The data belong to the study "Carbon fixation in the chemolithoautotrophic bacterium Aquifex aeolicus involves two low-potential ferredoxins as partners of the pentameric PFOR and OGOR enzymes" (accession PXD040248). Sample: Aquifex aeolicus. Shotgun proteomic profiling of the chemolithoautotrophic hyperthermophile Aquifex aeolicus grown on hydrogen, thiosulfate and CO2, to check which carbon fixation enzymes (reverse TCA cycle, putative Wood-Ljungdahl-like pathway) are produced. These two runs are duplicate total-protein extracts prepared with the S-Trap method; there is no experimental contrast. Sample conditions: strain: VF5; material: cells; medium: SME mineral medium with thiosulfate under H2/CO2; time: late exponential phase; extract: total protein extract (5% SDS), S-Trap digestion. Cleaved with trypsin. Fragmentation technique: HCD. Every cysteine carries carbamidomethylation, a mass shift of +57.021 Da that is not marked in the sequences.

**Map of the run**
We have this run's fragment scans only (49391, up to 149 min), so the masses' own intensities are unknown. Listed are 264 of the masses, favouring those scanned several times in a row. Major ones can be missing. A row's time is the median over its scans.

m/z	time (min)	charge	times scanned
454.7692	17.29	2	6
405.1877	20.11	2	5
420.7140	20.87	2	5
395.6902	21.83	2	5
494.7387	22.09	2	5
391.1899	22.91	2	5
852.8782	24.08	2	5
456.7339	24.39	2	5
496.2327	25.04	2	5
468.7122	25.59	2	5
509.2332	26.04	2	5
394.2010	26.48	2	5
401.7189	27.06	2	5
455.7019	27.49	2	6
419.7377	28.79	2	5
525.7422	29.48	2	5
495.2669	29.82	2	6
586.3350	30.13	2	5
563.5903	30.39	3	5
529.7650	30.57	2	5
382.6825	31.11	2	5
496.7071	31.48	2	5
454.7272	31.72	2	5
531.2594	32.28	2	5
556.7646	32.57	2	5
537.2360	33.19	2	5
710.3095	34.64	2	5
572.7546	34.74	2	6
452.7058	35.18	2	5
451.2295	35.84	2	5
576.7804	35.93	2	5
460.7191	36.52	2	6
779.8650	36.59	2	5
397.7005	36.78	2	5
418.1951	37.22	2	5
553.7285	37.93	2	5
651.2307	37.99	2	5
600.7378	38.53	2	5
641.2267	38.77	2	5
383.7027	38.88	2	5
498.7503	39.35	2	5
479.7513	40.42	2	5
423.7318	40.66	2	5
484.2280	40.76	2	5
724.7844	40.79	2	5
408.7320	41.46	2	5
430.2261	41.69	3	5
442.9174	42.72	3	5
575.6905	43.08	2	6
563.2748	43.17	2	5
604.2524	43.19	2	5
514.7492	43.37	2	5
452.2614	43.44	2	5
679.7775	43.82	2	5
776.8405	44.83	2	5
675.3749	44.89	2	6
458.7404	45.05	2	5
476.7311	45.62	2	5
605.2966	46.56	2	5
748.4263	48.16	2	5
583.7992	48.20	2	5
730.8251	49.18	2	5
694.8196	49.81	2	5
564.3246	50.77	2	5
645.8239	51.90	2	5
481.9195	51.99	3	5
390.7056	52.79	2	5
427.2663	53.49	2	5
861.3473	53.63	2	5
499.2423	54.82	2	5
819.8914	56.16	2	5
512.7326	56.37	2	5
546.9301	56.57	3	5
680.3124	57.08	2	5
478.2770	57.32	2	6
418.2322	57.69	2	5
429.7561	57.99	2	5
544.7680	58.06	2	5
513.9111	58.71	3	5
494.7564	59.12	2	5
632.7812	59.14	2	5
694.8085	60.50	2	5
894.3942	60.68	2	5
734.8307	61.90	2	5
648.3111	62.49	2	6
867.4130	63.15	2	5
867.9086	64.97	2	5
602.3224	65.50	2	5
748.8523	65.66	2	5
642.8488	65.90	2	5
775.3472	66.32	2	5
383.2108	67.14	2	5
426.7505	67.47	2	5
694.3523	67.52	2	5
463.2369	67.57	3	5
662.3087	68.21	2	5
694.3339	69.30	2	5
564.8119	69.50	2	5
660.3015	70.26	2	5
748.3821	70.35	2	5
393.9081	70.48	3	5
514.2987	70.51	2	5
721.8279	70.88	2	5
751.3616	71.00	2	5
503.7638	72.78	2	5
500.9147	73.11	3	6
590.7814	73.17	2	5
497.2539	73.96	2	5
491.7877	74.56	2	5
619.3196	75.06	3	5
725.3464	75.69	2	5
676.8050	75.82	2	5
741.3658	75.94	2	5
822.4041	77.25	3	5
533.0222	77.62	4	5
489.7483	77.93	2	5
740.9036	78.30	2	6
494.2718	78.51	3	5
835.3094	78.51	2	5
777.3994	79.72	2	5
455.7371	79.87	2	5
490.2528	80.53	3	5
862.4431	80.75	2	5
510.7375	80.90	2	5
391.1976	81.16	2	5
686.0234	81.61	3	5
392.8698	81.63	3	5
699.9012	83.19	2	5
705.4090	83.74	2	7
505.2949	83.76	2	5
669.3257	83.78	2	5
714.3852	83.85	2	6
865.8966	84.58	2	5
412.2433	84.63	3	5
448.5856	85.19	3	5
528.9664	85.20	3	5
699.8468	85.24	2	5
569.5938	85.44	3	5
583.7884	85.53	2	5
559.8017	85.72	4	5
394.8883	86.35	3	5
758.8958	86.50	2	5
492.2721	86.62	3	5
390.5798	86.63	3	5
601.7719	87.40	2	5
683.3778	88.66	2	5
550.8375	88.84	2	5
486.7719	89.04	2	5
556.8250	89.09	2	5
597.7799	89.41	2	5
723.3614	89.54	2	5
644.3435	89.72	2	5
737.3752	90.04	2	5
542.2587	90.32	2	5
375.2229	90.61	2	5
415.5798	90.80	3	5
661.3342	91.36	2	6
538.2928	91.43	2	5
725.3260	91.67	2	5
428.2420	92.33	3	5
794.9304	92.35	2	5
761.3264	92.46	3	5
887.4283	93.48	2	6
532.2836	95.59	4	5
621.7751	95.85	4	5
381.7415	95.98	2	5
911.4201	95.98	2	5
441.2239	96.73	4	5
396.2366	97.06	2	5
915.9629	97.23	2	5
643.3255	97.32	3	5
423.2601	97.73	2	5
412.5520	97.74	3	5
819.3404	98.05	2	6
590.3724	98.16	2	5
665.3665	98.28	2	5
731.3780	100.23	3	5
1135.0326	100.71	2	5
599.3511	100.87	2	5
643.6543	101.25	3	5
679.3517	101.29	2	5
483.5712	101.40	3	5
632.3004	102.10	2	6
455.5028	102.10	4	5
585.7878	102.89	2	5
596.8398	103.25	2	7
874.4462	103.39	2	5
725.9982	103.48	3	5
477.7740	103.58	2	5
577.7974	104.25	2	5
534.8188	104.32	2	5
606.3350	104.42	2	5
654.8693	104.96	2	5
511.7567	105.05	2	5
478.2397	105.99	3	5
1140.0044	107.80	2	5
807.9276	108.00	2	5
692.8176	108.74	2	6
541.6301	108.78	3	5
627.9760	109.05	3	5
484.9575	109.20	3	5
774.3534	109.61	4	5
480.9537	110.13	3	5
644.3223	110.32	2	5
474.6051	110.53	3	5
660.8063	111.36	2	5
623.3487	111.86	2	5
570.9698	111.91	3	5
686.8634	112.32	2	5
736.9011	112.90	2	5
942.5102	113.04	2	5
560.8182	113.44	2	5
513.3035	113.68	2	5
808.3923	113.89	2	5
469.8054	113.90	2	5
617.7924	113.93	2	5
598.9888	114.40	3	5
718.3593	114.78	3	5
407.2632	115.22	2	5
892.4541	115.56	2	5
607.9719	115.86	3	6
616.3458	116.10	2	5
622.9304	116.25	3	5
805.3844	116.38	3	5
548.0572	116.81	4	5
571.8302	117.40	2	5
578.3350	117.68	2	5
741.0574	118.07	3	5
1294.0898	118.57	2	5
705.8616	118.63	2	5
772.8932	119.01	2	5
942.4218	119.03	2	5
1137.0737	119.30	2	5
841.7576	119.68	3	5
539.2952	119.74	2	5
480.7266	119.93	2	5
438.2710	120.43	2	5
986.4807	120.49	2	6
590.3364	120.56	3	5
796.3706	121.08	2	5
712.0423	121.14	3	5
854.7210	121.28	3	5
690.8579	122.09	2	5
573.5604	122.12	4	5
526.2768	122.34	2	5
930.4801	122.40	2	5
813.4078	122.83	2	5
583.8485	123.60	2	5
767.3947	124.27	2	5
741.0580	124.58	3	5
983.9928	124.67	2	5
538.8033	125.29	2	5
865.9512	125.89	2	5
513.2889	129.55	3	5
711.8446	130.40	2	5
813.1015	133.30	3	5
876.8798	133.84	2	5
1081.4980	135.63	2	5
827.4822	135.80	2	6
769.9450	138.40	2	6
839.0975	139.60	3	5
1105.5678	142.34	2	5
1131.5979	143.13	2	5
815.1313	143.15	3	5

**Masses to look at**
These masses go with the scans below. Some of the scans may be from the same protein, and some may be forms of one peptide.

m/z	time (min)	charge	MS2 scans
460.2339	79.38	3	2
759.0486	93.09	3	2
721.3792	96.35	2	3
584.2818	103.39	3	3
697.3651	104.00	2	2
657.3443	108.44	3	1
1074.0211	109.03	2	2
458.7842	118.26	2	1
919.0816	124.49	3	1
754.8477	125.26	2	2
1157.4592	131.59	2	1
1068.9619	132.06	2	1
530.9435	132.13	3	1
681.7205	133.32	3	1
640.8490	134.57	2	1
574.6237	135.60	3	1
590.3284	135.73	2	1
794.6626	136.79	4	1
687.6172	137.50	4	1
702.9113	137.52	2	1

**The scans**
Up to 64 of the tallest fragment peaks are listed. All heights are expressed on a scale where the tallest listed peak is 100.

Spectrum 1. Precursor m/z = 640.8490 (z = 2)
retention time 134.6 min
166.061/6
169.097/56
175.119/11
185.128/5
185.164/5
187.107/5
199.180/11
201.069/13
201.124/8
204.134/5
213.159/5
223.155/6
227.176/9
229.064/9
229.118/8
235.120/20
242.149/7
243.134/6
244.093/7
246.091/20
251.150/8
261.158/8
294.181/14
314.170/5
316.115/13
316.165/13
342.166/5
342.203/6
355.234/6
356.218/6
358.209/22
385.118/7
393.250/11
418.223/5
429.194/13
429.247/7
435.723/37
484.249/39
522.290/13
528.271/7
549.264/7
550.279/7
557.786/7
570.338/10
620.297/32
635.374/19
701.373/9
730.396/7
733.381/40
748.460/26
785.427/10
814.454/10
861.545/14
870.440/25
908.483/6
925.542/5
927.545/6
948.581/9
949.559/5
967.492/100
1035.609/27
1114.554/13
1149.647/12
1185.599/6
Matched peaks: 294.181: y2, 393.250: y3, 522.290: y4, 635.374: y5, 748.460: y6, 861.545: y7, 948.581: y8, 1035.609: y9, 1149.647: y10, 246.091: b2, 229.064: b2-NH3, 870.440: b8-H2O, 342.203: int LEV, 356.218: int LLE
Call: MNSSILLEVFK (confidence 0.99)

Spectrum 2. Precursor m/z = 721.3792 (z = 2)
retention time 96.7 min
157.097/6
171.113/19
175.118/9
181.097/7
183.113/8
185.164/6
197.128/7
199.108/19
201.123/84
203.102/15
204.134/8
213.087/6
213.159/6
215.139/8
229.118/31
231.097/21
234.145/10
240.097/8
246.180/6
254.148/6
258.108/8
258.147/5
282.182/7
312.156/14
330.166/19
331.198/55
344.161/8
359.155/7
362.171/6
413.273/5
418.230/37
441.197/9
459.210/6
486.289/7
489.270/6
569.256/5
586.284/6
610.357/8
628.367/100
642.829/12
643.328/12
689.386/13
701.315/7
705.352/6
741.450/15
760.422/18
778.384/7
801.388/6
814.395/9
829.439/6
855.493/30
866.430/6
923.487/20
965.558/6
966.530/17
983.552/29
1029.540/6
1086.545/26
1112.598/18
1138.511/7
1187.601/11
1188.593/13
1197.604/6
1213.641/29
Matched peaks: 234.145: y2, 331.198: y3, 418.230: y4, 628.367: y6, 741.450: y7, 855.493: y8, 983.552: y9, 1112.598: y10, 1213.641: y11, 229.118: b2, 330.166: b3, 459.210: b4, 701.315: b6, 814.395: b7, 610.357: y6-H2O, 966.530: y9-NH3, 312.156: b3-H2O, 441.197: b4-H2O, 569.256: b5-H2O, 201.123: a2, 197.128: int IT-H2O, 203.102: int TE-CO, 213.087: int TE-H2O, 215.139: int IT, 231.097: int TE, 240.097: int EQ-H2O, 258.108: int EQ, 359.155: int TEQ
Call: DITEQNLPLSPSK (confidence 0.99)

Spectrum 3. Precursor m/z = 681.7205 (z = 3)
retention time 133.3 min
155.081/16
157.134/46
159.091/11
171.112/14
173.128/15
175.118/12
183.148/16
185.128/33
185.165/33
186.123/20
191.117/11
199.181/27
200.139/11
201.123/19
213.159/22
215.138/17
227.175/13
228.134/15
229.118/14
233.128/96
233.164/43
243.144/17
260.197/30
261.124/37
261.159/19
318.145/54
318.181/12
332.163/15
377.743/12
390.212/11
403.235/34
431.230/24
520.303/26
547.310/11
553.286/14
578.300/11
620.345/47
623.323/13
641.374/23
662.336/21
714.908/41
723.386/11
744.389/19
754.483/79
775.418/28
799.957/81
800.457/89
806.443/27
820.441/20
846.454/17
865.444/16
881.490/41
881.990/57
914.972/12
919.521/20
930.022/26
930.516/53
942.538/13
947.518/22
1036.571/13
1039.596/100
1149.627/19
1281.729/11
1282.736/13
Matched peaks: 260.197: y2, 754.483: y7, 377.743: y7²⁺, 942.538: y9, 1039.596: y10, 520.303: y10²⁺, 1281.729: y13, 641.374: y13²⁺, 714.908: y14²⁺, 799.957: y16²⁺, 881.490: y17²⁺, 930.022: y18²⁺, 620.345: y18³⁺, 185.128: b2, 157.134: a2, 243.144: int GGK, 318.145: int PYG, 318.181: int GLF, 332.163: int APY, 390.212: int FGGK, 431.230: int PYGL, 578.300: int PYGLF, 800.457: y16²⁺ 13C, 881.990: y17²⁺ 13C, 930.516: y18²⁺ 13C, 1282.736: y13 13C
Call: LAPYGLFGGKPGMPGINLIK (confidence 0.90)

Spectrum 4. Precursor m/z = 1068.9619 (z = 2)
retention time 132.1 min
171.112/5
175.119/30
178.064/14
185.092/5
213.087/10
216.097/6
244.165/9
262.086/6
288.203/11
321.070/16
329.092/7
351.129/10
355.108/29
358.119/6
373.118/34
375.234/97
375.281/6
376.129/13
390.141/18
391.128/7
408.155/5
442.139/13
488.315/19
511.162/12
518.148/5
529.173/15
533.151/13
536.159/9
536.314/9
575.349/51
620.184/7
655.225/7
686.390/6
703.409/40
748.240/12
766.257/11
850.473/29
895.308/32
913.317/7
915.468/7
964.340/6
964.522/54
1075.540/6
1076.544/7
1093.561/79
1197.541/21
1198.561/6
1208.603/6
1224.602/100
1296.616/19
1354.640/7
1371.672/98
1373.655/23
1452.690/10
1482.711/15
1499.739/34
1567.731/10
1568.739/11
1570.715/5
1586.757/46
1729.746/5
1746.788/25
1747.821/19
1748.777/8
Matched peaks: 175.119: y1, 288.203: y2, 375.234: y3, 488.315: y4, 575.349: y5, 703.409: y6, 850.473: y7, 964.522: y8, 1093.561: y9, 1224.602: y10, 1371.672: y11, 1499.739: y12, 1586.757: y13, 1746.788: y14, 391.128: b3, 913.317: b7, 1076.544: y9-NH3, 1354.640: y11-NH3, 1482.711: y12-NH3, 1568.739: y13-H2O, 213.087: b2-H2O, 373.118: b3-H2O, 533.151: b4-H2O, 620.184: b5-H2O, 748.240: b6-H2O, 895.308: b7-H2O, 216.097: int SQ, 262.086: int TC, 321.070: int CC, 358.119: int CSQ-H2O, 376.129: int CSQ, 408.155: int FME, 536.159: int CCSQ
Call: ETCCSQFMENFQSISLR (confidence 0.99)

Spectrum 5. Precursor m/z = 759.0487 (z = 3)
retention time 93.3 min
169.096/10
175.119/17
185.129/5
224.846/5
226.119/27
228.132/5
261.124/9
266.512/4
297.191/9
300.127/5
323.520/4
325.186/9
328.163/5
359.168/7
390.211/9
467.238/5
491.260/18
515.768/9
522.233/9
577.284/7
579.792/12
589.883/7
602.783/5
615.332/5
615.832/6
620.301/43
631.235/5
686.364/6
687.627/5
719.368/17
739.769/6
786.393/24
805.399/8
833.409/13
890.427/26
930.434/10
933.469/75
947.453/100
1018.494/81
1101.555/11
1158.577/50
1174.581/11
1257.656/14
Matched peaks: 175.119: y1, 390.211: y3, 491.260: y4, 620.301: y5, 719.368: y6, 833.409: y7, 890.427: y8, 947.453: y9, 1018.494: y10, 1174.581: y12, 786.393: b8, 933.469: b9, 467.238: b9²⁺, 515.768: b10²⁺, 1101.555: b11, 1158.577: b12, 579.792: b12²⁺, 1257.656: b13, 930.434: y9-NH3, 169.096: b2-NH3, 226.119: int PAG, 228.132: int AGV, 325.186: int PAGV, 328.163: int GGNV
Call: KGSVVDAEFPAGVAGGNVETSQR (confidence 0.99)

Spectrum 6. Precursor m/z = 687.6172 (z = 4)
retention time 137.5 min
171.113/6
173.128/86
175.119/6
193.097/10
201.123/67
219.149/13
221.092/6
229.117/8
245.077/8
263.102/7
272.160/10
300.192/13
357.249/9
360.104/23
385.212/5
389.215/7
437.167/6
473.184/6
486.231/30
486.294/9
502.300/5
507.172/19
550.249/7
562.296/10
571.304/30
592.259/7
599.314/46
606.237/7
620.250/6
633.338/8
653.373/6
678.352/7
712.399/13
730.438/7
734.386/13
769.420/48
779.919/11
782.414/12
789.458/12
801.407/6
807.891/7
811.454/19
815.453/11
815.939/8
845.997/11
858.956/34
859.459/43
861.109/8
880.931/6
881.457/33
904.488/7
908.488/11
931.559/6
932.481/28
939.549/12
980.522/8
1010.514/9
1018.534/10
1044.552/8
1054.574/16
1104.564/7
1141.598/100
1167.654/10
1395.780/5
Matched peaks: 357.249: y3, 486.294: y4, 811.454: y7, 939.549: y8, 1054.574: y9, 1167.654: y10, 1395.780: y12, 779.919: y13²⁺, 858.956: y15²⁺, 908.488: y16²⁺, 1018.534: y18²⁺, 486.231: b4, 599.314: b5, 712.399: b6, 769.420: b7, 385.212: b7²⁺, 932.481: b8, 904.488: a8, 437.167: int SAYD, 859.459: y15²⁺ 13C
Call: RVDDIIGYVSAYDLIDKPLDEPIK (confidence 0.99)

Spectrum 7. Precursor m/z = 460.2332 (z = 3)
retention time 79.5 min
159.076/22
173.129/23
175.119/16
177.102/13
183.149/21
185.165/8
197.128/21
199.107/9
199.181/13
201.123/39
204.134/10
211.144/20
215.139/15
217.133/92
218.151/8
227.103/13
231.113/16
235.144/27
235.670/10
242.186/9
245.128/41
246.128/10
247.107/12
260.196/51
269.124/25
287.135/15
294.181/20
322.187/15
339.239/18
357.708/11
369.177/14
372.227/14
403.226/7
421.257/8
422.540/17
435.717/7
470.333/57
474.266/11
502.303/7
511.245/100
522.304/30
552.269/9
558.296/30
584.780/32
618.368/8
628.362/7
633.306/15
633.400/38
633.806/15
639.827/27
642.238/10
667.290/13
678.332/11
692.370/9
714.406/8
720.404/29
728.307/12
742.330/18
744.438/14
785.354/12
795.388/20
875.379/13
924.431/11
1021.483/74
Matched peaks: 294.181: y2, 552.269: y4, 667.290: y5, 795.388: y6, 924.431: y7, 1021.483: y8, 511.245: y8²⁺, 584.780: y9²⁺, 633.306: y10²⁺, 422.540: y10³⁺, 211.144: b2, 183.149: a2, 728.307: int PEKDEE, 633.806: y10²⁺ 13C
Call: IPFPEKDEEFK (confidence 0.99)

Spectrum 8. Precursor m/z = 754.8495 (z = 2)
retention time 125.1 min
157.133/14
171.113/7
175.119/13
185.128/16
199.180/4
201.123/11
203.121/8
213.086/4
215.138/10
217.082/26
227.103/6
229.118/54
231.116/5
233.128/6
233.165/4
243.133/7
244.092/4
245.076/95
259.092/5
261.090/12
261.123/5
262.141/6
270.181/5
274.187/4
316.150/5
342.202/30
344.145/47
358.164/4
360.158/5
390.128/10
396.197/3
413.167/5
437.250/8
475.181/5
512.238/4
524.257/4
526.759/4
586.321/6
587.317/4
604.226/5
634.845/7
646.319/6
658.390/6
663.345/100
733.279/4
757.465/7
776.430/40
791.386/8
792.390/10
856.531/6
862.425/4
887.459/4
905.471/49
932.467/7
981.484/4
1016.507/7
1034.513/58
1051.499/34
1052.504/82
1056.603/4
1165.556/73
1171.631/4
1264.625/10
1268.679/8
Matched peaks: 175.119: y1, 274.187: y2, 437.250: y3, 663.345: y5, 776.430: y6, 905.471: y7, 1034.513: y8, 1165.556: y9, 1264.625: y10, 245.076: b2, 344.145: b3, 475.181: b4, 604.226: b5, 646.319: y5-NH3, 887.459: y7-H2O, 1016.507: y8-H2O, 217.082: a2, 316.150: a3, 201.123: int EV-CO, 203.121: int VM-CO, 215.138: int EL-CO, 227.103: int PE, 229.118: int EV, 231.116: int VM, 243.133: int EL, 259.092: int EE, 261.090: int ME, 360.158: int EVM
Call: DEVMEELPEYVR (confidence 0.99)

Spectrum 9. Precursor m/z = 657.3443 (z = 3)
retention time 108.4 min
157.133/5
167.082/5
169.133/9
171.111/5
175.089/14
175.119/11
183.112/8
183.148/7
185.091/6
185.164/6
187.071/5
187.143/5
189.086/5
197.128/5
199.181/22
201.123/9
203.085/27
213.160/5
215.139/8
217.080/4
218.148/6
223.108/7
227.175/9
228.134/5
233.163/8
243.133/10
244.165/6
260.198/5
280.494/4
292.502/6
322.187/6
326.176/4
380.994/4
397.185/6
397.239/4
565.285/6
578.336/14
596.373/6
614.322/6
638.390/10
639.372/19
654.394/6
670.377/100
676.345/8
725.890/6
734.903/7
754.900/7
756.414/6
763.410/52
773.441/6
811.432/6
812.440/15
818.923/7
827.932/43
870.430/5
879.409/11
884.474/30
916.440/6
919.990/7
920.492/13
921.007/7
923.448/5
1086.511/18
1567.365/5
Matched peaks: 175.119: y1, 773.441: y6, 578.336: y10²⁺, 670.377: y12²⁺, 734.903: y13²⁺, 763.410: y14²⁺, 827.932: y15²⁺, 884.474: y16²⁺, 919.990: y17²⁺, 203.085: b2, 756.414: y6-NH3, 725.890: y13-H2O²⁺, 754.900: y14-NH3²⁺, 818.923: y15-H2O²⁺, 175.089: a2, 167.082: int PS-H2O, 169.133: int VP-CO, 185.091: int PS, 187.071: int EG, 197.128: int VP, 215.139: int IE-CO, 243.133: int IE, 920.492: y17²⁺ 13C
Call: MAIEGEPSPSVVPFTRPR (confidence 0.99)

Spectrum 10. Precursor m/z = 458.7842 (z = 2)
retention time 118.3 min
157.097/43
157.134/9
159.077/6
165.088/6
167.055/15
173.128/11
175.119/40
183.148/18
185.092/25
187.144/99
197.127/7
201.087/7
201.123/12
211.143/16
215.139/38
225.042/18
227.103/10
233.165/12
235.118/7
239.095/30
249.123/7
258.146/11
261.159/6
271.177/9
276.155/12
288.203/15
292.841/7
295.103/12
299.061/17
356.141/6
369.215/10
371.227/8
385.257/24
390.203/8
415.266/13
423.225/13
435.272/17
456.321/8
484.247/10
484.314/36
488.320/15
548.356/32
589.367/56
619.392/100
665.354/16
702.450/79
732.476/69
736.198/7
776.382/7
Matched peaks: 175.119: y1, 288.203: y2, 435.272: y3, 548.356: y4, 619.392: y5, 732.476: y6, 415.266: y7²⁺, 185.092: b2, 369.215: b4, 271.177: y2-NH3, 157.097: a2
Call: SPIALFIR (confidence 0.99)

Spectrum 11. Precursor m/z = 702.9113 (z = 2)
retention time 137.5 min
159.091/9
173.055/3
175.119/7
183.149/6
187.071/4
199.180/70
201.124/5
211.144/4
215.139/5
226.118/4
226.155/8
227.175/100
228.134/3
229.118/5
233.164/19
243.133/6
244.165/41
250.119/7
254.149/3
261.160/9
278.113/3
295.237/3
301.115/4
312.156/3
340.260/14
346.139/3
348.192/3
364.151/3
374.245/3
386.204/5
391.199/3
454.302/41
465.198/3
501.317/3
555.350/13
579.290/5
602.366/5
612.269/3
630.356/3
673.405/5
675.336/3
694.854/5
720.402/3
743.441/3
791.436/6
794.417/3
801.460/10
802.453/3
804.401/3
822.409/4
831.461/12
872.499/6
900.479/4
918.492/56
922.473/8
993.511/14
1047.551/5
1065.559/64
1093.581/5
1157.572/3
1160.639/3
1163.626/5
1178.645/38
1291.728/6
Matched peaks: 244.165: y2, 454.302: y4, 555.350: y5, 831.461: y7, 918.492: y8, 1065.559: y9, 1178.645: y10, 1291.728: y11, 227.175: b2, 340.260: b3, 226.155: y2-H2O, 900.479: y8-H2O, 1047.551: y9-H2O, 1160.639: y10-H2O, 199.180: a2, 183.149: int PL-CO, 211.144: int PL, 233.164: int IF-CO, 261.160: int IF, 346.139: int FSE-H2O, 348.192: int IFS, 364.151: int FSE, 374.245: int LIF, 465.198: int SEFT
Call: ILIFSEFTPLPK (confidence 0.99)

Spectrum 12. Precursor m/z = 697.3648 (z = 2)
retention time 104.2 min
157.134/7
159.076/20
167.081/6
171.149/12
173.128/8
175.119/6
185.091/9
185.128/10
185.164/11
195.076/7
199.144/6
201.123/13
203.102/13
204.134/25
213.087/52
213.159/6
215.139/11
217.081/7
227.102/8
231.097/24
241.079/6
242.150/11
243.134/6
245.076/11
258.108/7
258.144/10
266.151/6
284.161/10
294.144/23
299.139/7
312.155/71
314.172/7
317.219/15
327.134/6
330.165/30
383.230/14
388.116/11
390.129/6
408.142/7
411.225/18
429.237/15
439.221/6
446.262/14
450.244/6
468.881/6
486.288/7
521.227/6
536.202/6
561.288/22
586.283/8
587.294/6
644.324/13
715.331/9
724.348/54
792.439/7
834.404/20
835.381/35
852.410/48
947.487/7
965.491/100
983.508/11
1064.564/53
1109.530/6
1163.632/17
Matched peaks: 204.134: y2, 317.219: y3, 446.262: y4, 561.288: y5, 724.348: y6, 852.410: y7, 965.491: y8, 1064.564: y9, 1163.632: y10, 231.097: b2, 330.165: b3, 429.237: b4, 834.404: y7-H2O, 835.381: y7-NH3, 947.487: y8-H2O, 213.087: b2-H2O, 312.155: b3-H2O, 411.225: b4-H2O, 203.102: a2, 171.149: int VV-CO, 173.128: int TV-CO, 185.164: int VL-CO, 199.144: int VV, 201.123: int TV, 213.159: int VL, 215.139: int EL-CO, 217.081: int DE-CO, 242.150: int LQ, 243.134: int EL, 245.076: int DE, 390.129: int YDE-H2O, 408.142: int YDE, 521.227: int YDEL, 536.202: int QYDE
Call: ETVVLQYDELGK (confidence 0.99)

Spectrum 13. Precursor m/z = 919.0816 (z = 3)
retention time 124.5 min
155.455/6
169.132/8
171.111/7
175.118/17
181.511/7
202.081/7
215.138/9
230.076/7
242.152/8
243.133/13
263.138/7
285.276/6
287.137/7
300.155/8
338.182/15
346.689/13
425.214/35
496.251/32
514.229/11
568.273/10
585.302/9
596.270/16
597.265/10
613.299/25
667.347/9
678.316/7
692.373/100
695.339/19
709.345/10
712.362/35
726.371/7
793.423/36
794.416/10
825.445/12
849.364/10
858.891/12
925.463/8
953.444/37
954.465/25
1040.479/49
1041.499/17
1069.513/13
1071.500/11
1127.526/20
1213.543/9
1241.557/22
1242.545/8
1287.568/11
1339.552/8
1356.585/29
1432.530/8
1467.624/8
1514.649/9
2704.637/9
Matched peaks: 175.118: y1, 338.182: y2, 425.214: y3, 496.251: y4, 692.373: y6, 346.689: y6²⁺, 793.423: y7, 953.444: y8, 1040.479: y9, 1127.526: y10, 1241.557: y11, 1356.585: y12, 1242.545: y22²⁺, 613.299: b6, 712.362: b7, 825.445: b8, 1069.513: b10, 1339.552: y12-NH3, 596.270: b6-NH3, 695.339: b7-NH3, 585.302: a6, 171.111: int GI, 202.081: int NS, 215.138: int IE-CO, 230.076: int DN, 243.133: int IE
Call: VN(+0.98)GNNLVIEDCGIDNSSCTPVASYR (confidence 0.80); alternatively VNGN(+0.98)NLVIEDCGIDNSSCTPVASYR (confidence 0.10)

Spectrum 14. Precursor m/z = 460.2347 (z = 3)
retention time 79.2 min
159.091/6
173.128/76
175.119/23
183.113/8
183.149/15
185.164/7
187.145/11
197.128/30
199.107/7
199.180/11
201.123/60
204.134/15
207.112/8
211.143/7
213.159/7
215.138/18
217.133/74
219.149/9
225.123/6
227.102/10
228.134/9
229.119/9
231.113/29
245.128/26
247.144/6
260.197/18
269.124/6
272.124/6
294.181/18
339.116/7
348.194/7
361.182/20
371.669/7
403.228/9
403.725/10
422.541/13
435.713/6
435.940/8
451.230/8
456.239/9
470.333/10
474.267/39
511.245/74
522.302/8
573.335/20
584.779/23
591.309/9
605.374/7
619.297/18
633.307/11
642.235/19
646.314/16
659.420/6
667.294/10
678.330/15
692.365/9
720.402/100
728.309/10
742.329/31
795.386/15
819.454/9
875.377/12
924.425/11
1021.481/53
The same precursor as scan 7 and at about the same time. The peaks in common include that scan's y5, y6, y7, y8, y8²⁺, y9²⁺, y10²⁺ and y10³⁺.
Matched peaks: 294.181: y2, 667.294: y5, 795.386: y6, 924.425: y7, 1021.481: y8, 511.245: y8²⁺, 584.779: y9²⁺, 633.307: y10²⁺, 422.541: y10³⁺, 211.143: b2, 348.194: b6-NH3²⁺, 183.149: a2, 728.309: int PEKDEE
Call: IPFPEKDEEFK (confidence 0.99)

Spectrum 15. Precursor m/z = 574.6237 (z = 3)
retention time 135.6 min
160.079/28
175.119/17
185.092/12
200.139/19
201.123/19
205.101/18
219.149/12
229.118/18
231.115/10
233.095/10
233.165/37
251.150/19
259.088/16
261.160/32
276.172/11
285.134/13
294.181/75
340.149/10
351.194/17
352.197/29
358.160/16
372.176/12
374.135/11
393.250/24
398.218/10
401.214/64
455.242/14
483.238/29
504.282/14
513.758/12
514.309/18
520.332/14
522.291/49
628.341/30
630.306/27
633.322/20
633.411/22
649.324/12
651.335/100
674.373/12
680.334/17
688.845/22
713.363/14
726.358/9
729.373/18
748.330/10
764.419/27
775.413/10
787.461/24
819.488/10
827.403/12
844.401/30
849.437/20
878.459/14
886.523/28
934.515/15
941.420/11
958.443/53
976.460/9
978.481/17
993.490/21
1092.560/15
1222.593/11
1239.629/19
Matched peaks: 294.181: y2, 393.250: y3, 522.291: y4, 651.335: y5, 764.419: y6, 878.459: y7, 993.490: y8, 1092.560: y9, 1239.629: y10, 688.845: y11²⁺, 233.095: b2, 483.238: b4, 630.306: b5, 729.373: b6, 844.401: b7, 958.443: b8, 276.172: y2-H2O, 504.282: y4-H2O, 633.322: y5-H2O, 976.460: y8-NH3, 1222.593: y10-NH3, 680.334: y11-NH3²⁺, 941.420: b8-NH3, 205.101: a2, 455.242: a4, 201.123: int EV-CO, 229.118: int EV, 251.150: int LH, 285.134: int HF, 340.149: int EEV-H2O, 352.197: int TLH, 358.160: int EEV, 372.176: int LEE, 398.218: int LHF
Call: MTLHFVDNLEEVFK (confidence 0.99)

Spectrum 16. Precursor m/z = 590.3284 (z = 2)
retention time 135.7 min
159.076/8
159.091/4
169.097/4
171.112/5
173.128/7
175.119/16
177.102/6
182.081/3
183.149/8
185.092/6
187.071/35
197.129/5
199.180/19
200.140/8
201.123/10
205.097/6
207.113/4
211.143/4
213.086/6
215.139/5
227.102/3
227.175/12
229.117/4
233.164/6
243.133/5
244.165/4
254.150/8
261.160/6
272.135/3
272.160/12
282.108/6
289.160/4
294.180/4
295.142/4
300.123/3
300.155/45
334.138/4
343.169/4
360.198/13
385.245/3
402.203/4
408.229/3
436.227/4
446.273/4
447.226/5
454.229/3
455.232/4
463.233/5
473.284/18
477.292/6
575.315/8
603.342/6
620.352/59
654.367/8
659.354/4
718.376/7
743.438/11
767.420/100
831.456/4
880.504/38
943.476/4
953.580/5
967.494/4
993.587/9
Matched peaks: 175.119: y1, 289.160: y2, 360.198: y3, 473.284: y4, 620.352: y5, 767.420: y6, 880.504: y7, 993.587: y8, 187.071: b2, 300.155: b3, 272.135: y2-NH3, 343.169: y3-NH3, 159.076: a2, 272.160: a3, 199.180: int LL-CO, 215.139: int EL-CO, 227.175: int LL, 233.164: int LF-CO, 243.133: int EL, 261.160: int LF, 295.142: int FF, 408.229: int LFF
Call: GELLFFLANR (confidence 0.99)

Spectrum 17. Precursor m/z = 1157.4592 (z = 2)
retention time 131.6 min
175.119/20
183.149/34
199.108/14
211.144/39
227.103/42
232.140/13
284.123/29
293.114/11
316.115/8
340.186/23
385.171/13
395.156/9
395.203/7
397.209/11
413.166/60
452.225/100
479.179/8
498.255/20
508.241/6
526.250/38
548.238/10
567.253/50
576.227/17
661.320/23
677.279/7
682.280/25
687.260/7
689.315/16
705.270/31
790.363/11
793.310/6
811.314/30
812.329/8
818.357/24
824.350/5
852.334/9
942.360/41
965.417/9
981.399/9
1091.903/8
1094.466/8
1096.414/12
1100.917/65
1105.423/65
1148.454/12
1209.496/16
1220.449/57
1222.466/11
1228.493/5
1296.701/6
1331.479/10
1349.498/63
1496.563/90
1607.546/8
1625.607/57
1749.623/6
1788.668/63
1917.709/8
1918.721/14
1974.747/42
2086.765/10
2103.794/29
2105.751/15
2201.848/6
Matched peaks: 175.119: y1, 232.140: y2, 395.203: y3, 452.225: y4, 567.253: y5, 682.280: y6, 811.314: y7, 942.360: y8, 1105.423: y9, 1220.449: y10, 1349.498: y11, 1496.563: y12, 1625.607: y13, 1788.668: y14, 1917.709: y15, 1974.747: y16, 1100.917: y18²⁺, 211.144: b2, 340.186: b3, 397.209: b4, 526.250: b5, 689.315: b6, 818.357: b7, 965.417: b8, 1094.466: b9, 1209.496: b10, 793.310: y7-H2O, 1331.479: y11-H2O, 2086.765: y17-NH3, 1091.903: y18-H2O²⁺, 508.241: b5-H2O, 183.149: a2, 498.255: a5, 661.320: a6, 790.363: a7, 1148.454: p-H2O²⁺, 199.108: int PE-CO, 227.103: int PE, 284.123: int PEG, 293.114: int EY, 316.115: int EGE, 413.166: int PEGE, 479.179: int EGEY, 576.227: int PEGEY, 705.270: int PEGEYE, 1918.721: y15 13C
Call: LPEGEYEFEDYMEDDGYGR (confidence 0.99)

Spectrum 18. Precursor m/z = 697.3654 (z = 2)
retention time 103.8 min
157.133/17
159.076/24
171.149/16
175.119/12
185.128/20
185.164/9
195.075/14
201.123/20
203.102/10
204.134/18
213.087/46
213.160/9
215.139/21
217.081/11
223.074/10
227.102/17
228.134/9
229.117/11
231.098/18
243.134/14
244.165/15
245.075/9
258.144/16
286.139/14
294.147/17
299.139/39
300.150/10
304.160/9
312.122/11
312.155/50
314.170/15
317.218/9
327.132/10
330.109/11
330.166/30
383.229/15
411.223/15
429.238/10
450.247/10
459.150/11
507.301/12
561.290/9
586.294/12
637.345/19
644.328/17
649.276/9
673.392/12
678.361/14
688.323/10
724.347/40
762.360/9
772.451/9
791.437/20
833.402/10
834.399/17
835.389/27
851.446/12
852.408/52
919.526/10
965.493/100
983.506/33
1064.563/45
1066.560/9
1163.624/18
The same precursor as scan 12 and at about the same time. The peaks in common include scan 12's y2, y3, y5, y6, y7, y8, y9 and y10.
Matched peaks: 204.134: y2, 317.218: y3, 561.290: y5, 724.347: y6, 852.408: y7, 965.493: y8, 1064.563: y9, 1163.624: y10, 231.098: b2, 330.166: b3, 429.238: b4, 834.399: y7-H2O, 835.389: y7-NH3, 213.087: b2-H2O, 312.155: b3-H2O, 411.223: b4-H2O, 203.102: a2, 185.164: int VL-CO, 201.123: int TV, 213.160: int VL, 215.139: int EL-CO, 217.081: int DE-CO, 243.134: int EL, 245.075: int DE
Call: ETVVLQYDELGK (confidence 0.99)

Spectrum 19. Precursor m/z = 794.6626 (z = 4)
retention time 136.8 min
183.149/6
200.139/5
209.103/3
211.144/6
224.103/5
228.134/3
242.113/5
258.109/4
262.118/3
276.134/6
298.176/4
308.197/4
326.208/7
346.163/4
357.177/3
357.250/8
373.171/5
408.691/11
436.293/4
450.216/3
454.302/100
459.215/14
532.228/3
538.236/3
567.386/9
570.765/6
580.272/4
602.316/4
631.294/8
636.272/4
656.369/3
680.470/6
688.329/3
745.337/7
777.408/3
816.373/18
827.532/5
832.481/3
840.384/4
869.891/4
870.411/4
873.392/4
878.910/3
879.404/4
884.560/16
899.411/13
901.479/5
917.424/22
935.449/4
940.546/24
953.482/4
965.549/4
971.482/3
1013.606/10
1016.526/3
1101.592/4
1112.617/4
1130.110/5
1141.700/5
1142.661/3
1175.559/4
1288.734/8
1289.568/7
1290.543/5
Matched peaks: 357.250: y3, 454.302: y4, 567.386: y5, 680.470: y6, 827.532: y7, 884.560: y8, 1013.606: y9, 1288.734: y11, 1130.110: y21²⁺, 209.103: b2, 346.163: b3, 532.228: b5, 631.294: b6, 745.337: b8, 373.171: b8²⁺, 816.373: b9, 408.691: b9²⁺, 917.424: b10, 459.215: b10²⁺, 1289.568: b14, 436.293: y4-H2O, 899.411: b10-H2O, 570.765: b13-H2O²⁺, 878.910: b19-H2O²⁺, 935.449: b20-H2O²⁺, 183.149: int PL-CO, 211.144: int PL, 224.103: int PGS-H2O, 242.113: int PGS, 258.109: int QE, 276.134: int FQ, 298.176: int PLS, 308.197: int IPP
Call: AHHADVGGATPGSMPLSTSIFQEGFIIPPLK (confidence 0.99)

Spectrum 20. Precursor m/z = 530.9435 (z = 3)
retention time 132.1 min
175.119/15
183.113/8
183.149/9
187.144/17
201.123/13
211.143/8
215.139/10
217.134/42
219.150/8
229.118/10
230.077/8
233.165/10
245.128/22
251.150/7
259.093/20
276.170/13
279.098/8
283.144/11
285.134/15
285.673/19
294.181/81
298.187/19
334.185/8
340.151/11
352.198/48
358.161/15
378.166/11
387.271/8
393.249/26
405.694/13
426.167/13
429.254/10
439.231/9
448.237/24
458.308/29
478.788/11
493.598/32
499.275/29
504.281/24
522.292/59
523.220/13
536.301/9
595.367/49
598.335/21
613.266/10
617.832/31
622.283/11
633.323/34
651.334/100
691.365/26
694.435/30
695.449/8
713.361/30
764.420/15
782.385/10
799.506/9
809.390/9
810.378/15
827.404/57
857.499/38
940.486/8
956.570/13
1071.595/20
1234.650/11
Compared with scan 15, this peptide measures about 131.04 Da lighter. Shared peaks include that scan's y2, y3, y4, y5 and y6. Moved by the same mass: scan 15's b4 to 352.198 (b3 here), b6 to 598.335 (b5 here), b7 to 713.361 (b6 here), b8 to 827.404 (b7 here).
Matched peaks: 294.181: y2, 393.249: y3, 522.292: y4, 651.334: y5, 764.420: y6, 215.139: b2, 352.198: b3, 598.335: b5, 713.361: b6, 827.404: b7, 940.486: b8, 276.170: y2-H2O, 504.281: y4-H2O, 633.323: y5-H2O, 334.185: b3-H2O, 809.390: b7-H2O, 810.378: b7-NH3, 405.694: b7-NH3²⁺, 187.144: a2, 201.123: int EV-CO, 229.118: int EV, 230.077: int DN, 251.150: int LH, 259.093: int EE, 285.134: int HF, 340.151: int EEV-H2O, 358.161: int EEV
Call: TLHFVDNLEEVFK (confidence 0.99)

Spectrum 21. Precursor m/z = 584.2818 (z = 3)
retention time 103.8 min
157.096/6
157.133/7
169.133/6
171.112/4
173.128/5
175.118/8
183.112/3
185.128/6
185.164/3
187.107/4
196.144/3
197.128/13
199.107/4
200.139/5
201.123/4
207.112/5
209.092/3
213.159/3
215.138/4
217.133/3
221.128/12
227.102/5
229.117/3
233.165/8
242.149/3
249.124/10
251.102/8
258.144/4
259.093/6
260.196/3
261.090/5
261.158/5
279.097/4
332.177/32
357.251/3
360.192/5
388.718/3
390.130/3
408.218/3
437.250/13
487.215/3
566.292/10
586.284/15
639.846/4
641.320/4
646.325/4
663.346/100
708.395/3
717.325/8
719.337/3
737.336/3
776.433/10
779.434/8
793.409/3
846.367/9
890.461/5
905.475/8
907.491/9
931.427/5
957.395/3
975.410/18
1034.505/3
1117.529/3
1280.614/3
Compared with scan 8, this peptide measures about 242.14 Da heavier. The peaks in common include that scan's y1, y3, y5, y6, y7 and y8. Shifted by that mass: that scan's b2 to 487.215 (b4 here), b3 to 586.284 (b5 here), b4 to 717.325 (b6 here), b5 to 846.367 (b7 here).
Matched peaks: 175.118: y1, 437.250: y3, 566.292: y4, 663.346: y5, 332.177: y5²⁺, 776.433: y6, 388.718: y6²⁺, 905.475: y7, 1034.505: y8, 487.215: b4, 586.284: b5, 717.325: b6, 846.367: b7, 975.410: b8, 646.325: y5-NH3, 957.395: b8-H2O, 199.107: int PE-CO, 201.123: int EV-CO, 209.092: int PE-H2O, 227.102: int PE, 229.117: int EV, 259.093: int EE, 261.090: int ME, 390.130: int MEE
Call: NKDEVMEELPEYVR (confidence 0.99)

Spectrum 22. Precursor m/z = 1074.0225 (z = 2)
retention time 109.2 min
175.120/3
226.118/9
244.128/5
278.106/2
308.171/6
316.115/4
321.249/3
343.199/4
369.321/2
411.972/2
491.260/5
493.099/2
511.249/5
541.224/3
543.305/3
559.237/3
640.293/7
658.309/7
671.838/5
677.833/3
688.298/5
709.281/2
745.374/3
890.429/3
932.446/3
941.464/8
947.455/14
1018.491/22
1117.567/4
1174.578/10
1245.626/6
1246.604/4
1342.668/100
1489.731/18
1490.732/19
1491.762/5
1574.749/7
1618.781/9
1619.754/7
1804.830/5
Against scan 5, the neutral mass is about 128.09 Da lighter. The peaks in common include scan 5's y1, y4, y8, y9, y10 and y12. Shifted by that mass: that scan's b8 to 658.309 (b7 here).
Matched peaks: 175.120: y1, 491.260: y4, 890.429: y8, 947.455: y9, 1018.491: y10, 1117.567: y11, 1174.578: y12, 1245.626: y13, 1342.668: y14, 671.838: y14²⁺, 1489.731: y15, 745.374: y15²⁺, 1618.781: y16, 1804.830: y18, 244.128: b3, 343.199: b4, 658.309: b7, 226.118: b3-H2O, 511.249: b6-H2O, 640.293: b7-H2O, 316.115: int DAE, 1490.732: y15 13C
Call: GSVVDAEFPAGVAGGNVETSQR (confidence 0.99)

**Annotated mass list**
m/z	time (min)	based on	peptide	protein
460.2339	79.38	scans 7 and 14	IPFPEKDEEFK	aroC
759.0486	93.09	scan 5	KGSVVDAEFPAGVAGGNVETSQR	hyuB
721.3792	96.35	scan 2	DITEQNLPLSPSK	PSP1 C-terminal domain-containing protein (O67487)
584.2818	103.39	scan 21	NKDEVMEELPEYVR	lon
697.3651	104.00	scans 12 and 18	ETVVLQYDELGK	PSP1 C-terminal domain-containing protein (O67487)
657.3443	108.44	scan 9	MAIEGEPSPSVVPFTRPR	aroC
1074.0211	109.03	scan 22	GSVVDAEFPAGVAGGNVETSQR	hyuB
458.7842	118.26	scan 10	SPIALFIR	aroC
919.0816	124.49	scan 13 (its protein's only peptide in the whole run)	VN(+0.98)GNNLVIEDCGIDNSSCTPVASYR (site uncertain)	ppdD2 (rests on one peptide)
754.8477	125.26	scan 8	DEVMEELPEYVR	lon
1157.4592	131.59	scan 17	LPEGEYEFEDYMEDDGYGR	hyuB
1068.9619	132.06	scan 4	ETCCSQFMENFQSISLR	PSP1 C-terminal domain-containing protein (O67487)
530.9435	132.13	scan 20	TLHFVDNLEEVFK	lon
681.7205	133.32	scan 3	LAPYGLFGGKPGMPGINLIK	hyuB
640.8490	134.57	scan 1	MNSSILLEVFK	hyuB
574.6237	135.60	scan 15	MTLHFVDNLEEVFK	lon
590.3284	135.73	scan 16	GELLFFLANR	hyuB
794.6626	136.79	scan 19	AHHADVGGATPGSMPLSTSIFQEGFIIPPLK	hyuB
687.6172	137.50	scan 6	RVDDIIGYVSAYDLIDKPLDEPIK	hly3
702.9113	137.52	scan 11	ILIFSEFTPLPK	hly3

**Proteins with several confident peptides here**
- Scans 1, 3, 5, 16, 17, 19 and 22: 7 peptides of N-methylhydantoinase B (hyuB, O67754). These scans cover residues 1-11, 111-151, 228-246, 316-338 and 466-485 of its 521 residues.
- Scans 2, 4, 12 and 18: 3 peptides of PSP1 C-terminal domain-containing protein (aq_1527, O67487). These scans cover residues 161-190 and 239-250 of its 296 residues.
- Scans 6 and 11: 2 peptides of Hemolysin (hly3, O66507). These scans cover residues 238-261 and 267-278 of its 416 residues.
- Scans 7, 9, 10 and 14: 3 peptides of Chorismate synthase (aroC, O66493). These scans cover residues 75-82, 93-110 and 201-211 of its 398 residues.
- Scans 8, 15, 20 and 21: 4 peptides of Lon protease (lon, O66605). These scans cover residues 753-766 and 769-782 of its 795 residues.